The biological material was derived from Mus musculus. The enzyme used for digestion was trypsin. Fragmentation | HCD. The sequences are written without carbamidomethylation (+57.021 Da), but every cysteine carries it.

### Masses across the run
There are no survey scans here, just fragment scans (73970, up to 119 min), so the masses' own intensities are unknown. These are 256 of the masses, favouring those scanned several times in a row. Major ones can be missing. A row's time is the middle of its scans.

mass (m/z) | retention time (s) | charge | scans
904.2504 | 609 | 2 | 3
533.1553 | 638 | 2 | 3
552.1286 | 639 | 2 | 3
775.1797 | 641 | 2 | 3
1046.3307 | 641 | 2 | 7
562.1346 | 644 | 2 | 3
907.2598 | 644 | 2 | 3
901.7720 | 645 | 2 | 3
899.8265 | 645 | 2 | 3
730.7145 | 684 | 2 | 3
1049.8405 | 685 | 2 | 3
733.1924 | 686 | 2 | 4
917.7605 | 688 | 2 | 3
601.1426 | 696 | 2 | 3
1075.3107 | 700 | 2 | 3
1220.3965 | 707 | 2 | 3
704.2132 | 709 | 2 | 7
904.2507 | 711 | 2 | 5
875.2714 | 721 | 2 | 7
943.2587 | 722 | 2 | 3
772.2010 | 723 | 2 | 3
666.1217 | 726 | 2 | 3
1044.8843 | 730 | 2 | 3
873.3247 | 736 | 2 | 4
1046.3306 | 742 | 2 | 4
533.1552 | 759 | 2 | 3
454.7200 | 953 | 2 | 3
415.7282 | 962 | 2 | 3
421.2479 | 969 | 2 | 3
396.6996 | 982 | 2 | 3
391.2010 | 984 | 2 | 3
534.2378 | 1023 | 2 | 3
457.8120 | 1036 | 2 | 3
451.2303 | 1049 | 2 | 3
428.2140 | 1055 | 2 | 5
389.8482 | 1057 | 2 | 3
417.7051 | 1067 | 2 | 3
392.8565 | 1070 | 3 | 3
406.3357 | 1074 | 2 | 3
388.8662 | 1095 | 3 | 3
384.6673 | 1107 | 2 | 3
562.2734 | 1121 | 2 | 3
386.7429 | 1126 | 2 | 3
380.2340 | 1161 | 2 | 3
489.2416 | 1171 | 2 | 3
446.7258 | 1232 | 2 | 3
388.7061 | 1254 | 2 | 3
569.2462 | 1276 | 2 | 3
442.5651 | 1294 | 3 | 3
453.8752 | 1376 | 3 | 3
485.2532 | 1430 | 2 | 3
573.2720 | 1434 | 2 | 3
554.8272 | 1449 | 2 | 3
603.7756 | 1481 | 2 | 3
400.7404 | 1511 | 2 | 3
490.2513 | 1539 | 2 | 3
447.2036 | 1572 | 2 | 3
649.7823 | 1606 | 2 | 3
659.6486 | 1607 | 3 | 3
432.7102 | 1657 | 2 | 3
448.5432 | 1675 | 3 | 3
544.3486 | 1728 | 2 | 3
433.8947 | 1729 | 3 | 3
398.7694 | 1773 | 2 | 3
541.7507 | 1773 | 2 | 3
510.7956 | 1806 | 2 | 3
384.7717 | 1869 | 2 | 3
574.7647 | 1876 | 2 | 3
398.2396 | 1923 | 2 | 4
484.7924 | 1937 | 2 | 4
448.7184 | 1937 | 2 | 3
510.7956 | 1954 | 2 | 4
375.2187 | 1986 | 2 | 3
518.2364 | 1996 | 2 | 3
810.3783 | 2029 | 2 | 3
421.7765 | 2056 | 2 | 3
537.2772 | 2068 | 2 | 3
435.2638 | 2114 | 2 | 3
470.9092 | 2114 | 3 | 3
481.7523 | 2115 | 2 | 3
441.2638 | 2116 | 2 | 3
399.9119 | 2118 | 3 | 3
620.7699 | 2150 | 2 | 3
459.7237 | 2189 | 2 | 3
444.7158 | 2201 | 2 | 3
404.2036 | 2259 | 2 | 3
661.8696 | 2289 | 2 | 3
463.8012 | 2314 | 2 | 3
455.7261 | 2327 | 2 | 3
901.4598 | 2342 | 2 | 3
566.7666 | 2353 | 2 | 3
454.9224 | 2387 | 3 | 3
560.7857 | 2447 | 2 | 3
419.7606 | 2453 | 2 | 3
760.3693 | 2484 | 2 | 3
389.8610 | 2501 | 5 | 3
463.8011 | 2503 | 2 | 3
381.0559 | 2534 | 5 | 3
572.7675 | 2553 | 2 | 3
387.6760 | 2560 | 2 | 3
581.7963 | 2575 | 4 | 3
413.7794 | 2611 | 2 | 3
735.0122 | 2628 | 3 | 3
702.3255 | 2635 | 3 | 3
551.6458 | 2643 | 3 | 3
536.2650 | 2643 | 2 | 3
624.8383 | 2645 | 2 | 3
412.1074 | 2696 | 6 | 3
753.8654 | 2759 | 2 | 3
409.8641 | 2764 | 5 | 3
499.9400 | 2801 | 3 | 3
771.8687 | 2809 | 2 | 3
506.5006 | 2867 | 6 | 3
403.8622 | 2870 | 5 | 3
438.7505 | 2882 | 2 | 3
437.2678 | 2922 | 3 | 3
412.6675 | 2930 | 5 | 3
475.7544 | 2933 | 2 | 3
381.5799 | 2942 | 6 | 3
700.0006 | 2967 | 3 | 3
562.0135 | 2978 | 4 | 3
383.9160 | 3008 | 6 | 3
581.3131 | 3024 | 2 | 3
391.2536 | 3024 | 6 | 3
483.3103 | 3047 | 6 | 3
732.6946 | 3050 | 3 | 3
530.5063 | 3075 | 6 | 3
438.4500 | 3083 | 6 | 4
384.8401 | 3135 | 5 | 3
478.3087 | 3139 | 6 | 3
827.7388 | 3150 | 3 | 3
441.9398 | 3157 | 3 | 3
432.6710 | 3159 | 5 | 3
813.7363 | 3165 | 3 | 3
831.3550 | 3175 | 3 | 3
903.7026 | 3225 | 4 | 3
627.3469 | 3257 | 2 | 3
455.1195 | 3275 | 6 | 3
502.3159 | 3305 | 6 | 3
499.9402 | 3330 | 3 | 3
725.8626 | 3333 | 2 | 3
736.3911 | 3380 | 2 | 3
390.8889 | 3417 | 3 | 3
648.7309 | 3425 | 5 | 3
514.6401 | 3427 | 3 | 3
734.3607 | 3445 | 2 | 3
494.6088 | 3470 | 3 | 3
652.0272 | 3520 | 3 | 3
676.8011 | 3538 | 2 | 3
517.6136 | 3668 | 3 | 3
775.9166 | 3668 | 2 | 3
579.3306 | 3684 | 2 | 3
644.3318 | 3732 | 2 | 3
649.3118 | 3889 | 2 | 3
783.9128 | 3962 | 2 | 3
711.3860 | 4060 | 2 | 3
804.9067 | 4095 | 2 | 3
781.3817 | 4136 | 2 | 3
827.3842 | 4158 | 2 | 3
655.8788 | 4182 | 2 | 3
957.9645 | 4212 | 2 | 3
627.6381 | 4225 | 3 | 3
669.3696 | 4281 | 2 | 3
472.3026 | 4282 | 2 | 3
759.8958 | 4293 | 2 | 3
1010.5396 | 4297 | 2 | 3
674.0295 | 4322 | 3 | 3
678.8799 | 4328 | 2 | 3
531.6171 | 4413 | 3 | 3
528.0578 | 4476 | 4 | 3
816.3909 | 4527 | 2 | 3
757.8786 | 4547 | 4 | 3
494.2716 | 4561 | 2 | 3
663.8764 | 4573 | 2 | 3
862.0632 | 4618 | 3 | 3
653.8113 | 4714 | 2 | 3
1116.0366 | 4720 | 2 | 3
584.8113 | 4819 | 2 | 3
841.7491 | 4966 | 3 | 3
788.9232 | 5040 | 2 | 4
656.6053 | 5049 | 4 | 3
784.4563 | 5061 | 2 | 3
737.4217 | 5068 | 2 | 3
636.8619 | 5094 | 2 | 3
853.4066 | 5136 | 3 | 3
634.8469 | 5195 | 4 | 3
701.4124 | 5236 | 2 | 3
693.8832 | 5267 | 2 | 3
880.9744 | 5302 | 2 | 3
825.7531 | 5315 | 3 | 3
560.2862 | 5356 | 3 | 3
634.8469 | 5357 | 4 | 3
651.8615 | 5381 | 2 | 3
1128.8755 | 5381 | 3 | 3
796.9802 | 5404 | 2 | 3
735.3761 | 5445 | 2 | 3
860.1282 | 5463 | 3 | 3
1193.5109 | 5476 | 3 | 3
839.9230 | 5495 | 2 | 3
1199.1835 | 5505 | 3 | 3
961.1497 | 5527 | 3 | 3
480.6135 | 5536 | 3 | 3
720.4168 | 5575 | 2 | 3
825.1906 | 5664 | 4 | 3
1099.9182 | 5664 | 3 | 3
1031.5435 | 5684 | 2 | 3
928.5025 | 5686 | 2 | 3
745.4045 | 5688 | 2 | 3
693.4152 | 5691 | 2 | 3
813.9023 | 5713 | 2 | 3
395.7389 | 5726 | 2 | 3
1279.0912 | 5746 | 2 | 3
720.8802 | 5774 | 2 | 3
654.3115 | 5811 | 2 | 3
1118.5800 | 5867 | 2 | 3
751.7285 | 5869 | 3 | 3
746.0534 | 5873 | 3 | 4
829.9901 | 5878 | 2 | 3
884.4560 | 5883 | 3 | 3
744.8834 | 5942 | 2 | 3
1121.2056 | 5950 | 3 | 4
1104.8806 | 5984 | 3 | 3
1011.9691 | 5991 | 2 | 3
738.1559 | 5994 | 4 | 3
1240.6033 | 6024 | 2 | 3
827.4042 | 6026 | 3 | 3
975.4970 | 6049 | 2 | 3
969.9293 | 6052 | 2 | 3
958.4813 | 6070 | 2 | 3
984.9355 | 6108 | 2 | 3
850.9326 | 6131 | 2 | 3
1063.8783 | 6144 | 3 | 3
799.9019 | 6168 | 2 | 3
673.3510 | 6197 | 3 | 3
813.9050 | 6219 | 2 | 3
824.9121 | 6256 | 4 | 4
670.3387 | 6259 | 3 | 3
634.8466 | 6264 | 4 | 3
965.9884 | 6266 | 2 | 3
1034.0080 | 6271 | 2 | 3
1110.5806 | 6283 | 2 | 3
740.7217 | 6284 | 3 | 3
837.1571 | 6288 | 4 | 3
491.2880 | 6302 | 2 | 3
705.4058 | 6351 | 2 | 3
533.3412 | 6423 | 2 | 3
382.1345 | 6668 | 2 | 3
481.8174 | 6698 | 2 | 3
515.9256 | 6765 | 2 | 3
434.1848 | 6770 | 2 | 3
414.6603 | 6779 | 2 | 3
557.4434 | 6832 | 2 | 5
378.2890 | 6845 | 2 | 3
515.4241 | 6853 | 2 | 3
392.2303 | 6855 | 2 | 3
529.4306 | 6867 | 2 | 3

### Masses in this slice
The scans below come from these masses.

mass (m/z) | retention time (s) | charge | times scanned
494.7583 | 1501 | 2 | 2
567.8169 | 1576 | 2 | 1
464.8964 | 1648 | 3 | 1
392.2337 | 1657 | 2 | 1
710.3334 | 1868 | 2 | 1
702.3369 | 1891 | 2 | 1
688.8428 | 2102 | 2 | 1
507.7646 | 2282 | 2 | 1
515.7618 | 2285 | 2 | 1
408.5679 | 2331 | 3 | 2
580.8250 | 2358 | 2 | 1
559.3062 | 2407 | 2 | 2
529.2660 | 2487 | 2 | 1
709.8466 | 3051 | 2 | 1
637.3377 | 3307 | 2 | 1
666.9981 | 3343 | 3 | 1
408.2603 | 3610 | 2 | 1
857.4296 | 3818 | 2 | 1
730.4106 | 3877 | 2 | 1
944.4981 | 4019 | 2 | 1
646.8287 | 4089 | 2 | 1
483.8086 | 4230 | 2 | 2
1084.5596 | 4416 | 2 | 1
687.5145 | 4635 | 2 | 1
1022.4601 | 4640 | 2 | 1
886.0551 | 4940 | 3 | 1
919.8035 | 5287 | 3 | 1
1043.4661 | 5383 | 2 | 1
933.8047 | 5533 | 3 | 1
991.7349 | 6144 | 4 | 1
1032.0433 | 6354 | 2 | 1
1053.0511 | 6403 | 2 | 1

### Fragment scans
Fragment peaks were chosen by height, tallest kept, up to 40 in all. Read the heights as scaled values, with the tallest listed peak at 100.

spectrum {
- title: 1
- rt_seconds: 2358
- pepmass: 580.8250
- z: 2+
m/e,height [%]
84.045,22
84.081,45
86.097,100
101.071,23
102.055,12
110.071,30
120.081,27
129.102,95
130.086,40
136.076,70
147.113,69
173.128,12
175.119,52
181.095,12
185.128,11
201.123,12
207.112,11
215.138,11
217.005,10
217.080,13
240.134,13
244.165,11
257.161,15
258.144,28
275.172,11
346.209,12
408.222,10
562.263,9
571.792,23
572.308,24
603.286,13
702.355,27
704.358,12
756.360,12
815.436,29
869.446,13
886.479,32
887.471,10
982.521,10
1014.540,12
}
Proposed peptide: (+26)-QRYEVLAQK
Est. probability: 0.65
Interpreted peaks: 147.11 [y1] | 275.17 [y2] | 346.21 [y3] | 603.29 [b4] | 702.36 [b5] | 815.44 [b6] | 408.22 [b6(2+)] | 886.48 [b7] | 1014.54 [b8] | 129.10 [y1-H2O] | 130.09 [y1-NH3] | 257.16 [y2-H2O] | 258.14 [y2-NH3] | 869.45 [b7-NH3] | 572.31 [precursor-NH3(2+)] | 185.13 [int LA] | 84.05 [imm(E-H2O)] | 84.08 [imm(K-NH3)] | 86.10 [imm(L/I)] | 101.07 [imm(Q)] | 102.06 [imm(E)] | 136.08 [imm(Y)]

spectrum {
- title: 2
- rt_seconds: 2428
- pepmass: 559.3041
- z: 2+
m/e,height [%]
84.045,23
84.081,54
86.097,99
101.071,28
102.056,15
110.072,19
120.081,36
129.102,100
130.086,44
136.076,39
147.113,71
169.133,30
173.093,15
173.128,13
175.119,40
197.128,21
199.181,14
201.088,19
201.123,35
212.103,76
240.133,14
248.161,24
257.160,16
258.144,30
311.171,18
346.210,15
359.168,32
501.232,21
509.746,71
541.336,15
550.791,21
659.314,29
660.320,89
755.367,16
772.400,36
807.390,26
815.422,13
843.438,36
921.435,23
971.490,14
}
Proposed peptide: (pyro)-QRYEVLAQK
Est. probability: 0.95
Interpreted peaks: 147.11 [y1] | 346.21 [y3] | 659.31 [b5] | 772.40 [b6] | 843.44 [b7] | 971.49 [b8] | 129.10 [y1-H2O] | 130.09 [y1-NH3] | 257.16 [y2-H2O] | 258.14 [y2-NH3] | 541.34 [y5-NH3] | 755.37 [b6-NH3] | 84.05 [a1] | 550.79 [precursor-NH3(2+)] | 84.08 [imm(K-NH3)] | 86.10 [imm(L/I)] | 101.07 [imm(Q)] | 102.06 [imm(E)] | 136.08 [imm(Y)]

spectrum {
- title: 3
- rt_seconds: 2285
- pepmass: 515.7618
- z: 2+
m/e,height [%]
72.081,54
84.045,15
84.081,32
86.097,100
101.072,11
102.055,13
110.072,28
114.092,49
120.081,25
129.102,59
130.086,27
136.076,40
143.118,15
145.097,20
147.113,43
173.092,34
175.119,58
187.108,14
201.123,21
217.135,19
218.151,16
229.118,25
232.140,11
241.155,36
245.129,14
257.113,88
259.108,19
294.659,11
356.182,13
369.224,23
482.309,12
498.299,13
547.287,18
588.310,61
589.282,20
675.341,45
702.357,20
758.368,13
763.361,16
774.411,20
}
Proposed peptide: (ac)-VDVSPTSQR
Est. probability: 0.85
Interpreted peaks: 175.12 [y1] | 588.31 [y5] | 294.66 [y5(2+)] | 675.34 [y6] | 774.41 [y7] | 257.11 [b2] | 356.18 [b3] | 114.09 [a1] | 229.12 [a2] | 72.08 [imm(V)] | 84.05 [imm(Q-NH3)] | 101.07 [imm(Q)]

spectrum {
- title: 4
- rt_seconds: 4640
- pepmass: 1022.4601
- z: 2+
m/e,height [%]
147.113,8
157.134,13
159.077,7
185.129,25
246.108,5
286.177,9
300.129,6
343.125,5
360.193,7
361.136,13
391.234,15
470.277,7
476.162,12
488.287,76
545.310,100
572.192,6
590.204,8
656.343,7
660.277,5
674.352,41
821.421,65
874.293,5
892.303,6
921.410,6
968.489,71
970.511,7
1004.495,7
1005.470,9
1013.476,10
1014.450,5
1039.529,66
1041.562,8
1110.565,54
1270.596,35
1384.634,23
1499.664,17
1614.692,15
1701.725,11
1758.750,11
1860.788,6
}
Proposed peptide: LATGSDDNCAAFFEGPPFK
Est. probability: 0.99
Interpreted peaks: 147.11 [y1] | 391.23 [y3] | 488.29 [y4] | 545.31 [y5] | 674.35 [y6] | 821.42 [y7] | 968.49 [y8] | 1039.53 [y9] | 1110.57 [y10] | 1270.60 [y11] | 1384.63 [y12] | 1499.66 [y13] | 1614.69 [y14] | 1701.73 [y15] | 1758.75 [y16] | 185.13 [b2] | 286.18 [b3] | 470.28 [y4-H2O] | 656.34 [y6-H2O] | 157.13 [a2] | 159.08 [int TG] | 246.11 [int TGS] | 361.14 [int TGSD]

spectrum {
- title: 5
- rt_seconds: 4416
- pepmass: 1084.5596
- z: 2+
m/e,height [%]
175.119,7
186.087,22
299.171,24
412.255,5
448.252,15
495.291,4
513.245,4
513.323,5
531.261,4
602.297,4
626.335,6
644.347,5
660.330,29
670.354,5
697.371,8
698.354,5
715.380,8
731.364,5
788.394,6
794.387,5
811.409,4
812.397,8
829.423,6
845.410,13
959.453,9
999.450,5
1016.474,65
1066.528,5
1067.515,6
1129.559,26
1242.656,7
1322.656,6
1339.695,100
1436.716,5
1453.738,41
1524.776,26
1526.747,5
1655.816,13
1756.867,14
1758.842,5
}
Proposed peptide: GQILTMANPIIGNGGAPDTTAR
Est. probability: 0.99
Interpreted peaks: 175.12 [y1] | 448.25 [y4] | 660.33 [y6] | 731.36 [y7] | 788.39 [y8] | 845.41 [y9] | 959.45 [y10] | 1016.47 [y11] | 1129.56 [y12] | 1339.70 [y14] | 670.35 [y14(2+)] | 1453.74 [y15] | 1524.78 [y16] | 1655.82 [y17] | 1756.87 [y18] | 186.09 [b2] | 299.17 [b3] | 412.26 [b4] | 644.35 [b6] | 715.38 [b7] | 829.42 [b8] | 999.45 [y11-NH3] | 1436.72 [y15-NH3] | 495.29 [b5-H2O] | 626.34 [b6-H2O] | 697.37 [b7-H2O] | 698.35 [b7-NH3] | 811.41 [b8-H2O] | 812.40 [b8-NH3]

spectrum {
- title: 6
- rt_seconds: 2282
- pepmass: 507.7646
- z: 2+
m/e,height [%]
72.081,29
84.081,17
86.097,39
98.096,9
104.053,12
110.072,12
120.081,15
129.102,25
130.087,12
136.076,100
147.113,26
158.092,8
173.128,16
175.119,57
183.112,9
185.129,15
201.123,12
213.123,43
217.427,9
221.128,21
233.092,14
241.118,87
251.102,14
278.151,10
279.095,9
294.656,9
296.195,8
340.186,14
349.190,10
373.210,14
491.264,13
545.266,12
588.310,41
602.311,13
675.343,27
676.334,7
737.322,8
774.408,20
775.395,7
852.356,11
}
Against scan 3, this peptide measures about 15.99 Da lighter. Shared peaks include scan 3's y1, y5, y5(2+), y6 and y7. Shifted by that mass: scan 3's b2 to 241.12, b3 to 340.19.
Proposed peptide: (+26)-VDVSPTSQR
Est. probability: 0.85
Interpreted peaks: 175.12 [y1] | 491.26 [y4] | 588.31 [y5] | 294.66 [y5(2+)] | 675.34 [y6] | 774.41 [y7] | 241.12 [b2] | 340.19 [b3] | 158.09 [y1-NH3] | 98.10 [a1] | 213.12 [a2] | 72.08 [imm(V)]

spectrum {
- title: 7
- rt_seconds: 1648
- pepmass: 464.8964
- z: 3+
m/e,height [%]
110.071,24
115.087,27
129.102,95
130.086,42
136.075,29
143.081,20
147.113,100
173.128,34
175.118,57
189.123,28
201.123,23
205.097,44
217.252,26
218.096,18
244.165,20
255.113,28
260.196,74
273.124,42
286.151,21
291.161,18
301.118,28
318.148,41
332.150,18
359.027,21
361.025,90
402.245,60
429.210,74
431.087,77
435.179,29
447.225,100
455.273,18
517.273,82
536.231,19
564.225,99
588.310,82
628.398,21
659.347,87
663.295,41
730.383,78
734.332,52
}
Proposed peptide: RMM(ox)EVAAADVQR
Est. probability: 0.60
Not ruled out: RM(ox)MEVAAADVQR, probability 0.40
The fragments leave the site open.
Interpreted peaks for the first candidate: 175.12 [y1] | 402.25 [y3] | 517.27 [y4] | 588.31 [y5] | 659.35 [y6] | 730.38 [y7] | 435.18 [b3] | 218.10 [b3(2+)] | 564.23 [b4] | 663.30 [b5] | 332.15 [b5(2+)] | 734.33 [b6] | 286.15 [y2-NH3] | 536.23 [a4]

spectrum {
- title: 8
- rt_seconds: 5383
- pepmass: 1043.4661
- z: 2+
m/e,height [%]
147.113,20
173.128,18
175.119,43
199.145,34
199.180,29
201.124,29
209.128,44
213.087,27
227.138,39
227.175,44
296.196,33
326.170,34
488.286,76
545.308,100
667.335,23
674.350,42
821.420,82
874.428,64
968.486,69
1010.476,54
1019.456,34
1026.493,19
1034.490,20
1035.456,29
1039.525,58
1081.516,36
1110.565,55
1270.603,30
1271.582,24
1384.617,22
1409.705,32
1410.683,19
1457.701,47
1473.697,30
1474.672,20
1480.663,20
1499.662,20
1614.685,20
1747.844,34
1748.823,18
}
Relative to scan 4, the neutral mass is about 42.01 Da heavier. Shared peaks include that scan's y6, y7, y8, y9, y10, y11, y13 and y14. Moved by the same mass: that scan's b2 to 227.14.
Proposed peptide: (ac)-LATGSDDNCAAFFEGPPFK
Est. probability: 0.60
Interpreted peaks: 147.11 [y1] | 488.29 [y4] | 545.31 [y5] | 674.35 [y6] | 821.42 [y7] | 968.49 [y8] | 1039.53 [y9] | 1110.57 [y10] | 1270.60 [y11] | 1499.66 [y13] | 1614.69 [y14] | 227.14 [b2] | 209.13 [b2-H2O] | 199.15 [a2]

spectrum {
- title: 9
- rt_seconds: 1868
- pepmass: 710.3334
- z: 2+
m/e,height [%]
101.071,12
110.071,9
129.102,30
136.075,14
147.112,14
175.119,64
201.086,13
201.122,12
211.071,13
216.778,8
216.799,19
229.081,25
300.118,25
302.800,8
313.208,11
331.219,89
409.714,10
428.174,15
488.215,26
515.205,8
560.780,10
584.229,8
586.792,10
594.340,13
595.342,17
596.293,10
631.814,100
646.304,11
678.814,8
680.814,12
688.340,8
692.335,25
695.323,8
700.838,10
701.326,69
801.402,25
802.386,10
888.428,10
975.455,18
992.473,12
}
Proposed peptide: (ac)-DAAQSSPAFGDRR
Est. probability: 0.85
Interpreted peaks: 175.12 [y1] | 331.22 [y2] | 409.71 [y7(2+)] | 560.78 [y10(2+)] | 596.29 [y11(2+)] | 631.81 [y12(2+)] | 229.08 [b2] | 300.12 [b3] | 428.17 [b4] | 515.21 [b5] | 313.21 [y2-H2O] | 801.40 [y7-NH3] | 888.43 [y8-NH3] | 975.46 [y9-NH3] | 211.07 [b2-H2O] | 584.23 [b6-H2O] | 201.09 [a2] | 701.33 [precursor-H2O(2+)] | 488.22 [int PAFGD] | 101.07 [imm(Q)]

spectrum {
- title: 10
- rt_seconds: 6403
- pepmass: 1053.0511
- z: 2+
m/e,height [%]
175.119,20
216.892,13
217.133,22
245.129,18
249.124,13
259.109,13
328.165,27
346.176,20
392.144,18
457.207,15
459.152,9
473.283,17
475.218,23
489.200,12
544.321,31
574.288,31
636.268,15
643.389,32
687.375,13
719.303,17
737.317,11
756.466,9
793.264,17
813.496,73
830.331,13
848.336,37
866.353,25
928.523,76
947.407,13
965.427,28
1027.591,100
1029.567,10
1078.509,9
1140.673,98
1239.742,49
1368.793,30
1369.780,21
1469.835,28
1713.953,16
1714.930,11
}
Proposed peptide: (ac)-SFDPFTEVIVDGIVANALR
Est. probability: 0.90
Interpreted peaks: 175.12 [y1] | 473.28 [y4] | 544.32 [y5] | 643.39 [y6] | 756.47 [y7] | 813.50 [y8] | 928.52 [y9] | 1027.59 [y10] | 1140.67 [y11] | 1239.74 [y12] | 1368.79 [y13] | 1469.84 [y14] | 1713.95 [y16] | 392.14 [b3] | 489.20 [b4] | 636.27 [b5] | 737.32 [b6] | 866.35 [b7] | 965.43 [b8] | 1078.51 [b9] | 259.11 [b2-H2O] | 719.30 [b6-H2O] | 947.41 [b8-H2O] | 249.12 [a2] | 217.13 [int PF-CO] | 245.13 [int PF] | 328.17 [int PFT-H2O] | 346.18 [int PFT] | 475.22 [int PFTE] | 574.29 [int PFTEV] | 687.38 [int PFTEVI]

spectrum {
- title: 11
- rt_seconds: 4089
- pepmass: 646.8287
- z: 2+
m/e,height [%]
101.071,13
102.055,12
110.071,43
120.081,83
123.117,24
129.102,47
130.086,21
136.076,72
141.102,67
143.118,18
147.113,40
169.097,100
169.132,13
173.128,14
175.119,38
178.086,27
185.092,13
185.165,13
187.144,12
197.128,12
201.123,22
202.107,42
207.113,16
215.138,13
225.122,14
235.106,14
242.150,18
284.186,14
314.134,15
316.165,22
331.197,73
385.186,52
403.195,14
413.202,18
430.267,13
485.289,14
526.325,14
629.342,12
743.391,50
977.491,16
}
Proposed peptide: (+26)-AAFSFPSEVPSK
Est. probability: 0.90
Interpreted peaks: 147.11 [y1] | 331.20 [y3] | 430.27 [y4] | 743.39 [y7] | 977.49 [y9] | 169.10 [b2] | 316.17 [b3] | 403.20 [b4] | 129.10 [y1-H2O] | 130.09 [y1-NH3] | 385.19 [b4-H2O] | 141.10 [a2] | 169.13 [int VP-CO] | 185.09 [int PS] | 197.13 [int VP] | 207.11 [int FS-CO] | 235.11 [int FS] | 314.13 [int PSE] | 413.20 [int PSEV] | 102.06 [imm(E)] | 120.08 [imm(F)]

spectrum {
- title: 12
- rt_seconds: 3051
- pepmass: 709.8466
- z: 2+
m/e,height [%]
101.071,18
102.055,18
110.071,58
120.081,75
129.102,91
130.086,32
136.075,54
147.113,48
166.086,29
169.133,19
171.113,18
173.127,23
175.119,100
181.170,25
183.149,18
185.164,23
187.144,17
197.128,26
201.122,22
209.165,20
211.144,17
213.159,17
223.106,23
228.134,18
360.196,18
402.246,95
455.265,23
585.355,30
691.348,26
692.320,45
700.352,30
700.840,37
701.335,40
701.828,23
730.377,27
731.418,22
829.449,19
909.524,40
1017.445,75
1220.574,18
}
Proposed peptide: (ac)-RMMEVAAADVQR
Est. probability: 0.40
Interpreted peaks: 175.12 [y1] | 402.25 [y3] | 730.38 [y7] | 829.45 [y8] | 1220.57 [y11] | 1017.45 [b9] | 700.84 [precursor-H2O(2+)] | 701.34 [precursor-NH3(2+)] | 101.07 [imm(Q)] | 102.06 [imm(E)]

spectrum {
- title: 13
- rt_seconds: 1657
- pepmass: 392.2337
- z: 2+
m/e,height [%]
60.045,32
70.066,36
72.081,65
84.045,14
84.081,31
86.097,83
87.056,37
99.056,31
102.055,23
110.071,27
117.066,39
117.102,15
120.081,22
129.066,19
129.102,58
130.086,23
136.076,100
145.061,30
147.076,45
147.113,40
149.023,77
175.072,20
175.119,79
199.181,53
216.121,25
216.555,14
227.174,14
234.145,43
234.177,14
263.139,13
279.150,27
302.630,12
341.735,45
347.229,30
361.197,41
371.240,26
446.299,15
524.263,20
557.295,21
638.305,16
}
Proposed peptide: unassigned

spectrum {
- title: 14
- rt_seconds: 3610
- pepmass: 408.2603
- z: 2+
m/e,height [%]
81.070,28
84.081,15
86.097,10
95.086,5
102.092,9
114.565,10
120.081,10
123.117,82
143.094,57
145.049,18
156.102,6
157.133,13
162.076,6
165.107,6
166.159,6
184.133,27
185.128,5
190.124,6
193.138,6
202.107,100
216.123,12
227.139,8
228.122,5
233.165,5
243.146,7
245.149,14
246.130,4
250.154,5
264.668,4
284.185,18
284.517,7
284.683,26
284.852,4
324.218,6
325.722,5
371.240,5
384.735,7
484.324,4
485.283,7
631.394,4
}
Proposed peptide: ALFIVPR
Est. probability: 0.85
Interpreted peaks: 371.24 [y3] | 484.32 [y4] | 631.39 [y5] | 185.13 [b2] | 157.13 [a2] | 86.10 [imm(L/I)] | 120.08 [imm(F)]

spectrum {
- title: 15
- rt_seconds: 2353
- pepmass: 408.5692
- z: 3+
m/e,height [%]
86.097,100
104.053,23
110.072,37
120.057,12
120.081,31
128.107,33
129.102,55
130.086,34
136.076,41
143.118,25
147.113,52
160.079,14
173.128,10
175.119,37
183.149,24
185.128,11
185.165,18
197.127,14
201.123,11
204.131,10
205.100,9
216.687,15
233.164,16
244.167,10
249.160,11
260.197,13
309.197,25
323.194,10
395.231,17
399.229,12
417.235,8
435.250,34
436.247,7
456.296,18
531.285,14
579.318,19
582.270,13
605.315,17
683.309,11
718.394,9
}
Proposed peptide: (ac)-RVHPISTMIK
Est. probability: 0.75
Interpreted peaks: 147.11 [y1] | 260.20 [y2] | 579.32 [y5] | 395.23 [y7(2+)] | 435.25 [b3] | 323.19 [b5(2+)] | 417.24 [b7(2+)] | 129.10 [y1-H2O] | 130.09 [y1-NH3] | 86.10 [imm(L/I)] | 104.05 [imm(M)] | 110.07 [imm(H)]

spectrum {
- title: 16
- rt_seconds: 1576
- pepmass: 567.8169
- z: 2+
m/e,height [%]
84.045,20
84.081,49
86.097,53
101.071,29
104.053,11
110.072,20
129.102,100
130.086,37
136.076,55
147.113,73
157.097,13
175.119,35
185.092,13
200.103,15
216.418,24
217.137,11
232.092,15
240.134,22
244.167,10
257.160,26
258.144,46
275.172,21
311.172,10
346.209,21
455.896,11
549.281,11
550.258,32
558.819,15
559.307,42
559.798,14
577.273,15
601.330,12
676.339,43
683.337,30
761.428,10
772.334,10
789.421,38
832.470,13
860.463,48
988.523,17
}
Against scan 2, the neutral mass is about 17.03 Da heavier. The peaks in common include scan 2's y1 and y3. Shifted by that mass: scan 2's b5 to 676.34, b6 to 789.42, b7 to 860.46, b8 to 988.52.
Proposed peptide: QRYEVLAQK
Est. probability: 0.99
Interpreted peaks: 147.11 [y1] | 275.17 [y2] | 346.21 [y3] | 577.27 [b4] | 676.34 [b5] | 789.42 [b6] | 860.46 [b7] | 988.52 [b8] | 129.10 [y1-H2O] | 130.09 [y1-NH3] | 257.16 [y2-H2O] | 258.14 [y2-NH3] | 101.07 [a1] | 549.28 [a4] | 761.43 [a6] | 832.47 [a7] | 559.31 [precursor-NH3(2+)] | 200.10 [int AQ] | 84.05 [imm(E-H2O)] | 84.08 [imm(K-NH3)] | 86.10 [imm(L/I)] | 136.08 [imm(Y)]

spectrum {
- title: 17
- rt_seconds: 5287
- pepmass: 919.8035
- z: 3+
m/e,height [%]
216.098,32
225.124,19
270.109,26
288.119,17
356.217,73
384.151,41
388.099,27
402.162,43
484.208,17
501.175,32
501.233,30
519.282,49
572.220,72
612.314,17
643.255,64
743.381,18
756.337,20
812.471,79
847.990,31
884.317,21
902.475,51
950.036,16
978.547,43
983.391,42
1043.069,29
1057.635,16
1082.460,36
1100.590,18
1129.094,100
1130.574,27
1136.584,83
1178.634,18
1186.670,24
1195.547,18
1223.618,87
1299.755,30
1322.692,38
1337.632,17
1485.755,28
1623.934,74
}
Proposed peptide: DATNVGDEGGFAPNILENKEALELLK
Est. probability: 0.90
Interpreted peaks: 1057.64 [y9] | 1186.67 [y10] | 1299.76 [y11] | 1623.93 [y14] | 812.47 [y14(2+)] | 847.99 [y15(2+)] | 950.04 [y17(2+)] | 978.55 [y18(2+)] | 1043.07 [y19(2+)] | 1100.59 [y20(2+)] | 1129.09 [y21(2+)] | 1178.63 [y22(2+)] | 288.12 [b3] | 402.16 [b4] | 501.23 [b5] | 270.11 [b3-H2O] | 384.15 [b4-H2O] | 484.21 [b5-NH3] | 216.10 [int TN] | 356.22 [int ILE]

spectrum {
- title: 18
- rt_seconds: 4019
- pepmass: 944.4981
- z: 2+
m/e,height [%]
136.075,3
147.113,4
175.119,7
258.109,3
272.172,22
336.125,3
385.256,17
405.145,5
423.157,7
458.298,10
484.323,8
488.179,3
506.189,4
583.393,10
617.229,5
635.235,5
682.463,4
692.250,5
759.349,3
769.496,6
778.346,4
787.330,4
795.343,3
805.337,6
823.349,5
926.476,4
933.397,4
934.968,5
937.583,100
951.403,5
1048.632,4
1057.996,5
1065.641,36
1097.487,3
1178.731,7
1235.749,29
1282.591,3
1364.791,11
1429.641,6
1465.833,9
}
Proposed peptide: TSSM(ox)TEGLQPASVVVLPR
Est. probability: 0.99
Interpreted peaks: 175.12 [y1] | 272.17 [y2] | 385.26 [y3] | 484.32 [y4] | 583.39 [y5] | 682.46 [y6] | 769.50 [y7] | 937.58 [y9] | 1065.64 [y10] | 1178.73 [y11] | 1235.75 [y12] | 1364.79 [y13] | 1465.83 [y14] | 423.16 [b4] | 823.35 [b8] | 951.40 [b9] | 258.11 [b3-H2O] | 405.15 [b4-H2O] | 506.19 [b5-H2O] | 635.24 [b6-H2O] | 692.25 [b7-H2O] | 759.35 [b8-CH4SO] | 805.34 [b8-H2O] | 933.40 [b9-H2O] | 336.13 [int SM(ox)T]

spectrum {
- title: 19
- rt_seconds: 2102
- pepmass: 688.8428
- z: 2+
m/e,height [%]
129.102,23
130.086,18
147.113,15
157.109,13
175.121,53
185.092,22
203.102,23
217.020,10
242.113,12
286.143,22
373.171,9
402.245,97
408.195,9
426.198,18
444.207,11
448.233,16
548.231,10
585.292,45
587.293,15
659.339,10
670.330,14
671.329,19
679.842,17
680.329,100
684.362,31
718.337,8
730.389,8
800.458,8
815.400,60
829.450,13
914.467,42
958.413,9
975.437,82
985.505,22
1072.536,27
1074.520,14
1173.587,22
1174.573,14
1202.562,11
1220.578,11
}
Proposed peptide: RMMEVAAADVQR
Est. probability: 0.99
Interpreted peaks: 175.12 [y1] | 402.25 [y3] | 659.34 [y6] | 730.39 [y7] | 829.45 [y8] | 1220.58 [y11] | 548.23 [b4] | 718.34 [b6] | 975.44 [b9] | 1202.56 [b11] | 157.11 [y1-H2O] | 958.41 [b9-NH3] | 1174.57 [a11] | 679.84 [precursor-H2O(2+)] | 680.33 [precursor-NH3(2+)]
Looks chimeric with: TTTSAVMVHCLR, 2+, precursor 688.34. Ions: 203.10 [b2] | 448.23 [y3] | 585.29 [y4] | 684.36 [y5] | 815.40 [y6] | 914.47 [y7] | 985.51 [y8] | 1072.54 [y9] | 1173.59 [y10]

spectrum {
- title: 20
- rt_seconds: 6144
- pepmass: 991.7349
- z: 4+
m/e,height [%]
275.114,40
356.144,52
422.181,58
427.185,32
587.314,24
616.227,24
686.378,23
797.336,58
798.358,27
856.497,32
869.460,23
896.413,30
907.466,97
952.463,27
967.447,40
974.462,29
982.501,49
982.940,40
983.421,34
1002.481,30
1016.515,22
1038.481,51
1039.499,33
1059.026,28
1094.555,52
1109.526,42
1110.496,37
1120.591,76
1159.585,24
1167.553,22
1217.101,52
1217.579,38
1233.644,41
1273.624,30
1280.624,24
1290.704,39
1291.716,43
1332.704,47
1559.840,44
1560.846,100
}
Proposed peptide: KIQGTFDFFGFNHYTTVLAYNLNYAAAVSSFDADR
Est. probability: 0.60
Interpreted peaks: 797.34 [y7] | 896.41 [y8] | 967.45 [y9] | 1038.48 [y10] | 1109.53 [y11] | 1002.48 [b17(2+)] | 1059.03 [b18(2+)] | 1094.56 [b19(2+)] | 952.46 [b24(3+)] | 1167.55 [b20-NH3(2+)] | 1280.62 [b22-H2O(2+)]

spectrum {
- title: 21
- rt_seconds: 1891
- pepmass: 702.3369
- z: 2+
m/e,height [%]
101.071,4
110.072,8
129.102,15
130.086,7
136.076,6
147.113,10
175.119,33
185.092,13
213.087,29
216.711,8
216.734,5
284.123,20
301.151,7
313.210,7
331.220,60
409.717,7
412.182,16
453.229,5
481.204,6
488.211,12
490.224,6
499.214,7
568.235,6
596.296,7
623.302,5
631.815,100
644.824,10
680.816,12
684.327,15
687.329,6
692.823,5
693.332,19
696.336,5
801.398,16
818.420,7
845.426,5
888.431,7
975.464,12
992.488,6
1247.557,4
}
Relative to scan 9, the neutral mass is about 15.99 Da lighter. The peaks in common include that scan's y1, y2, y7(2+), y11(2+) and y12(2+). Moved by the same mass: scan 9's b2 to 213.09, b3 to 284.12, b4 to 412.18, b5 to 499.21.
Proposed peptide: (+26)-DAAQSSPAFGDRR
Est. probability: 0.90
Interpreted peaks: 175.12 [y1] | 331.22 [y2] | 818.42 [y7] | 409.72 [y7(2+)] | 453.23 [y8(2+)] | 992.49 [y9] | 596.30 [y11(2+)] | 631.82 [y12(2+)] | 213.09 [b2] | 284.12 [b3] | 412.18 [b4] | 499.21 [b5] | 313.21 [y2-H2O] | 801.40 [y7-NH3] | 888.43 [y8-NH3] | 975.46 [y9-NH3] | 623.30 [y12-NH3(2+)] | 481.20 [b5-H2O] | 568.24 [b6-H2O] | 185.09 [a2] | 693.33 [precursor-H2O(2+)] | 488.21 [int PAFGD] | 101.07 [imm(Q)]

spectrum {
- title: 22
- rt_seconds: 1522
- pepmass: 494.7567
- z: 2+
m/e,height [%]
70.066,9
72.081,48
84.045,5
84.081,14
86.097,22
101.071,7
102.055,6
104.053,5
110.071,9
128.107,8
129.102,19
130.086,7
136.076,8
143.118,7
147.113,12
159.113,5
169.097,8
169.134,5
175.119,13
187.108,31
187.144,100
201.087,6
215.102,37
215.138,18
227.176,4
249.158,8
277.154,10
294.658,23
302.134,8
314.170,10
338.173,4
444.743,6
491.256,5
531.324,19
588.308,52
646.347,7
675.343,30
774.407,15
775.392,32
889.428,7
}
Against scan 6, this peptide measures about 26.02 Da lighter. Shared peaks include that scan's y1, y4, y5, y5(2+), y6 and y7. Shifted by that mass: scan 6's b2 to 215.10, b3 to 314.17.
Proposed peptide: VDVSPTSQR
Est. probability: 0.99
Interpreted peaks: 175.12 [y1] | 491.26 [y4] | 588.31 [y5] | 294.66 [y5(2+)] | 675.34 [y6] | 338.17 [y6(2+)] | 774.41 [y7] | 889.43 [y8] | 215.10 [b2] | 314.17 [b3] | 187.11 [a2] | 302.13 [int DVS] | 70.07 [imm(P)] | 72.08 [imm(V)] | 84.05 [imm(Q-NH3)] | 101.07 [imm(Q)]

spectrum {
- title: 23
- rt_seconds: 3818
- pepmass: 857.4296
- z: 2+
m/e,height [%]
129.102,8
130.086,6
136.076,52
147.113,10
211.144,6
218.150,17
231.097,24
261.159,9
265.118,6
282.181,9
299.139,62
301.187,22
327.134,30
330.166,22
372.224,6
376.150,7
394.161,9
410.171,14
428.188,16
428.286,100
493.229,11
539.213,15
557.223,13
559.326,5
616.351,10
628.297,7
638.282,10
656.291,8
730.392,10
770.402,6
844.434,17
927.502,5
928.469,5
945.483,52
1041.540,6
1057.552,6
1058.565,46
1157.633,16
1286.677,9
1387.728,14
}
Proposed peptide: YYTEVITNNGMPLAK
Est. probability: 0.99
Interpreted peaks: 147.11 [y1] | 218.15 [y2] | 428.29 [y4] | 559.33 [y5] | 616.35 [y6] | 730.39 [y7] | 844.43 [y8] | 945.48 [y9] | 1058.57 [y10] | 1157.63 [y11] | 1286.68 [y12] | 1387.73 [y13] | 327.13 [b2] | 557.22 [b4] | 656.29 [b5] | 129.10 [y1-H2O] | 130.09 [y1-NH3] | 1041.54 [y10-NH3] | 410.17 [b3-H2O] | 539.21 [b4-H2O] | 638.28 [b5-H2O] | 299.14 [a2] | 628.30 [a5] | 211.14 [int PL] | 231.10 [int TE] | 265.12 [int YT] | 282.18 [int PLA] | 330.17 [int TEV] | 376.15 [int YTE-H2O] | 394.16 [int YTE] | 493.23 [int YTEV] | 136.08 [imm(Y)]
Looks chimeric with: LFIFHSSLPTAEAPGK, 2+, precursor 857.96. Ions: 261.16 [b2] | 301.19 [y3] | 372.22 [y4] | 770.40 [y8] | 1057.55 [y11]

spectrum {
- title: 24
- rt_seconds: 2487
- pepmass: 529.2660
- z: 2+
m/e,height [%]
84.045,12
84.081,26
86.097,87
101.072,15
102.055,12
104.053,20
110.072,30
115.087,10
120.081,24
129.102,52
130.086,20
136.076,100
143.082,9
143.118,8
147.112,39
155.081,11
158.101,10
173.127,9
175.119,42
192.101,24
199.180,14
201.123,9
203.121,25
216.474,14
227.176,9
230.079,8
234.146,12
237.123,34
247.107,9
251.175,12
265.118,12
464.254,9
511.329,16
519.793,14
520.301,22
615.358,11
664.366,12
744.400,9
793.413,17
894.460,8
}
Proposed peptide: YTESISMVK
Est. probability: 0.99
Interpreted peaks: 147.11 [y1] | 464.25 [y4] | 664.37 [y6] | 793.41 [y7] | 894.46 [y8] | 265.12 [b2] | 129.10 [y1-H2O] | 130.09 [y1-NH3] | 247.11 [b2-H2O] | 237.12 [a2] | 173.13 [int SI-CO] | 201.12 [int SI] | 84.05 [imm(E-H2O)] | 84.08 [imm(K-NH3)] | 86.10 [imm(L/I)] | 102.06 [imm(E)] | 104.05 [imm(M)] | 136.08 [imm(Y)]

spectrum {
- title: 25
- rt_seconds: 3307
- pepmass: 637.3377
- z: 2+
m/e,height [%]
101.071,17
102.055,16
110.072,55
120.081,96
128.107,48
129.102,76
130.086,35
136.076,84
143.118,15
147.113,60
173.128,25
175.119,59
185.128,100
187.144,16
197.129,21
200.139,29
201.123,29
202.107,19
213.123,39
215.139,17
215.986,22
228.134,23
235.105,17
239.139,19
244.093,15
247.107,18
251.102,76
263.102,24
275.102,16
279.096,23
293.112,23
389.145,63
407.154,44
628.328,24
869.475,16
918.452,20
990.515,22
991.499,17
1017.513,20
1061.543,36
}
Proposed peptide: unassigned

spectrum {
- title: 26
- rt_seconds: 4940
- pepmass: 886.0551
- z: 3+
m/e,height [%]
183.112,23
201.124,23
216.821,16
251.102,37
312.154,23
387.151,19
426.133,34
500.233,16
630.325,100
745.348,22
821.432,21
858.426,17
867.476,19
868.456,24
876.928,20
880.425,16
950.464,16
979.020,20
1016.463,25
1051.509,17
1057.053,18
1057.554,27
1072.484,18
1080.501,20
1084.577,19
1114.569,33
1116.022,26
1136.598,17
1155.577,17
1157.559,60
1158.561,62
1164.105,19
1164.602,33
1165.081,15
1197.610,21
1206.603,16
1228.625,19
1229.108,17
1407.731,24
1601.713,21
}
Proposed peptide: LN(deam)RM(ox)YNCTATHTLLDHCDFEK
Est. probability: 0.30
Not ruled out: LNRM(ox)YN(deam)CTATHTLLDHCDFEK, probability 0.20; M(ox)SQSASMSCCPGAANGSLGRSDGVPR, probability 0.10
Interpreted peaks for the first candidate: 201.12 [a2]

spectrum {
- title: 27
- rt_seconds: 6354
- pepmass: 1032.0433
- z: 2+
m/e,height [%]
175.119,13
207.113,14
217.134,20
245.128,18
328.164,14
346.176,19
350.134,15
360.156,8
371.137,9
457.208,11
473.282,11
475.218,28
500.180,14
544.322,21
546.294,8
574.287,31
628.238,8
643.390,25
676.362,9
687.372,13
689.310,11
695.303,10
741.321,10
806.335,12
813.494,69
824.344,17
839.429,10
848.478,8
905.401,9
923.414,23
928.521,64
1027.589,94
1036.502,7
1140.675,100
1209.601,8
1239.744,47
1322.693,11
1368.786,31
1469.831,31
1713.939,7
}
Compared with scan 10, the neutral mass is about 42.02 Da lighter. Shared peaks include scan 10's y8, y9, y10, y11, y12, y13, y14 and y16. Shifted by that mass: scan 10's b3 to 350.13, b6 to 695.30, b7 to 824.34, b8 to 923.41, b9 to 1036.50.
Proposed peptide: SFDPFTEVIVDGIVANALR
Est. probability: 0.99
Interpreted peaks: 175.12 [y1] | 473.28 [y4] | 544.32 [y5] | 643.39 [y6] | 813.49 [y8] | 928.52 [y9] | 1027.59 [y10] | 1140.68 [y11] | 1239.74 [y12] | 1368.79 [y13] | 1469.83 [y14] | 1713.94 [y16] | 350.13 [b3] | 695.30 [b6] | 824.34 [b7] | 923.41 [b8] | 1036.50 [b9] | 848.48 [y16-H2O(2+)] | 806.34 [b7-H2O] | 905.40 [b8-H2O] | 207.11 [a2] | 217.13 [int PF-CO] | 245.13 [int PF] | 328.16 [int PFT-H2O] | 346.18 [int PFT] | 360.16 [int FDP] | 475.22 [int PFTE] | 574.29 [int PFTEV] | 687.37 [int PFTEVI]

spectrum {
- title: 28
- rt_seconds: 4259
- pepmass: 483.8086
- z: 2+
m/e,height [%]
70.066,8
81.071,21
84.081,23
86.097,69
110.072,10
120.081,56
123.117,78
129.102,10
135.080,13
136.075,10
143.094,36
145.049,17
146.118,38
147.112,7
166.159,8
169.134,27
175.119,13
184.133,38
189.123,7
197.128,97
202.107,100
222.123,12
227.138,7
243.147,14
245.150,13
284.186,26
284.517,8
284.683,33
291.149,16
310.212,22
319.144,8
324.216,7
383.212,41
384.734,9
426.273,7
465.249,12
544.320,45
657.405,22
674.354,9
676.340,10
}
Proposed peptide: LVPLVNGVR
Est. probability: 0.90
Interpreted peaks: 175.12 [y1] | 544.32 [y5] | 657.41 [y6] | 310.21 [b3] | 70.07 [imm(P)] | 86.10 [imm(L/I)]

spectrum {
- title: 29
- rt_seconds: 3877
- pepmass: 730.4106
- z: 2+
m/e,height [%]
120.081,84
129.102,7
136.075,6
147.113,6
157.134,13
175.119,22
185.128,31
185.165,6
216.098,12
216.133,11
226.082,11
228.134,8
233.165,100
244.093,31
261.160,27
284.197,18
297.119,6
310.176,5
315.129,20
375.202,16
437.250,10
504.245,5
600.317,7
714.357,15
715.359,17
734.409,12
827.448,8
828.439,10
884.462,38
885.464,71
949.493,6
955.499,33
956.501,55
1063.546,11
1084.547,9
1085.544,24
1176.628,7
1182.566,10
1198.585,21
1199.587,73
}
Proposed peptide: ALVINTNPVEVYK
Est. probability: 0.90
Interpreted peaks: 147.11 [y1] | 310.18 [y2] | 734.41 [y6] | 949.49 [y8] | 1063.55 [y9] | 1176.63 [y10] | 185.13 [b2] | 284.20 [b3] | 129.10 [y1-H2O] | 157.13 [a2] | 136.08 [imm(Y)]
Looks chimeric with: FINEAGLNYYVR, 2+, precursor 729.87. Ions: 175.12 [y1] | 261.16 [b2] | 375.20 [b3] | 437.25 [y3] | 504.25 [b4] | 600.32 [y4] | 714.36 [y5] | 884.46 [y7] | 955.50 [y8] | 1084.55 [y9] | 1198.59 [y10]

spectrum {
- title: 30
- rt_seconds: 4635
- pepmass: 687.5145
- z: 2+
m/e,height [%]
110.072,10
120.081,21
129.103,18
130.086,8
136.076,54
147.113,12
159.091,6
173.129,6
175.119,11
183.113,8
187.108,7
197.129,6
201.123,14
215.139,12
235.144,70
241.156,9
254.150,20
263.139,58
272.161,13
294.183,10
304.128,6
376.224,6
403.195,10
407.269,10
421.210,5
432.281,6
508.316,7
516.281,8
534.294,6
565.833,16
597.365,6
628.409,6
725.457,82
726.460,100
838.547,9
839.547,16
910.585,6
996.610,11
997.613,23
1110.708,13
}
Proposed peptide: unknown
Part of the spectrum fits: YVISAIPPVLTAK, 2+, precursor 686.42. Ions: 147.11 [y1] | 263.14 [b2] | 376.22 [b3] | 432.28 [y4] | 534.29 [b5] | 725.46 [y7] | 996.61 [y10]

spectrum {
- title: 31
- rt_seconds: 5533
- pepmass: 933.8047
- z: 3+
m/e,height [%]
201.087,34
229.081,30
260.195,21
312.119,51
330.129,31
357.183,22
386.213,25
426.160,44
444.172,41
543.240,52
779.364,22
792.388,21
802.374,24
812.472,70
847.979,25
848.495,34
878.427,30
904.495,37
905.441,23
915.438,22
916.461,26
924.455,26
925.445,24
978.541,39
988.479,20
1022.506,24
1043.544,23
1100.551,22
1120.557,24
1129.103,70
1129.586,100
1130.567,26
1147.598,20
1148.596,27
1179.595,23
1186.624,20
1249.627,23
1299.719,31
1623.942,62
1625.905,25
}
Proposed peptide: (ac)-DATNVGDEGGFAPNILENKEALELLK
Est. probability: 0.40
Interpreted peaks: 260.20 [y2] | 1623.94 [y14] | 812.47 [y14(2+)] | 847.98 [y15(2+)] | 978.54 [y18(2+)] | 1129.10 [y21(2+)] | 229.08 [b2] | 330.13 [b3] | 444.17 [b4] | 543.24 [b5] | 1120.56 [y21-NH3(2+)] | 312.12 [b3-H2O] | 426.16 [b4-H2O] | 201.09 [a2]

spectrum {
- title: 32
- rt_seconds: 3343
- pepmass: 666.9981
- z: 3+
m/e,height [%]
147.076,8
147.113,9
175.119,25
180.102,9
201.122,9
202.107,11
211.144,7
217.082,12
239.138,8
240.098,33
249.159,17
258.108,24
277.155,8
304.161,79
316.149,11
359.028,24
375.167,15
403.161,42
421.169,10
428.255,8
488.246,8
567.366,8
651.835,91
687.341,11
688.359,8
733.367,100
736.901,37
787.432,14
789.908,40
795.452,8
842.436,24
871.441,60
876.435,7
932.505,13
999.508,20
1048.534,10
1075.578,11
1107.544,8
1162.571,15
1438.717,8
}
Proposed peptide: EQYIYPTIVSTERDER
Est. probability: 0.90
Interpreted peaks: 175.12 [y1] | 304.16 [y2] | 651.84 [y11(2+)] | 733.37 [y12(2+)] | 789.91 [y13(2+)] | 871.44 [y14(2+)] | 258.11 [b2] | 421.17 [b3] | 240.10 [b2-H2O] | 403.16 [b3-H2O] | 249.16 [int YI-CO] | 277.16 [int YI]

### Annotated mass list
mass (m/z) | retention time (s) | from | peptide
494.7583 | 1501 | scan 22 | VDVSPTSQR
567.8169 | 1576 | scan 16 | QRYEVLAQK
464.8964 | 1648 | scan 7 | RMM(ox)EVAAADVQR (site uncertain)
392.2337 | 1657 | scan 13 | unassigned
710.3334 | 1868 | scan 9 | (ac)-DAAQSSPAFGDRR
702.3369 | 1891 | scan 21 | (+26)-DAAQSSPAFGDRR
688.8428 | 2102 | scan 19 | RMMEVAAADVQR
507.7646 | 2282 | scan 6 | (+26)-VDVSPTSQR
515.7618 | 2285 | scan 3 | (ac)-VDVSPTSQR
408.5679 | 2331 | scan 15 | (ac)-RVHPISTMIK (uncertain)
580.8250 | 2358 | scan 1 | (+26)-QRYEVLAQK (uncertain)
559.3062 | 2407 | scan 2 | (pyro)-QRYEVLAQK
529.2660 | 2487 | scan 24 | YTESISMVK
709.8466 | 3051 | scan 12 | (ac)-RMMEVAAADVQR (only a guess)
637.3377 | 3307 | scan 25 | unassigned
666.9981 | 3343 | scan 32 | EQYIYPTIVSTERDER
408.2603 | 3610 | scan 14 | ALFIVPR
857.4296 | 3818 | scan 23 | YYTEVITNNGMPLAK
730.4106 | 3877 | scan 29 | ALVINTNPVEVYK
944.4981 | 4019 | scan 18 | TSSM(ox)TEGLQPASVVVLPR
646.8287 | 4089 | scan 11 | (+26)-AAFSFPSEVPSK
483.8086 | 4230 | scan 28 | LVPLVNGVR
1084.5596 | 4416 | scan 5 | GQILTMANPIIGNGGAPDTTAR
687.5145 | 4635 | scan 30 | unassigned
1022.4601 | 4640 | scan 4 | LATGSDDNCAAFFEGPPFK
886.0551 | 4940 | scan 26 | LN(deam)RM(ox)YNCTATHTLLDHCDFEK (only a guess)
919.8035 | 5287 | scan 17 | DATNVGDEGGFAPNILENKEALELLK
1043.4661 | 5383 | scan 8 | (ac)-LATGSDDNCAAFFEGPPFK (uncertain)
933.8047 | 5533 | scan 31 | (ac)-DATNVGDEGGFAPNILENKEALELLK (only a guess)
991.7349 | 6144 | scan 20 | KIQGTFDFFGFNHYTTVLAYNLNYAAAVSSFDADR (uncertain)
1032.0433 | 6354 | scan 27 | SFDPFTEVIVDGIVANALR
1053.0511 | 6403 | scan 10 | (ac)-SFDPFTEVIVDGIVANALR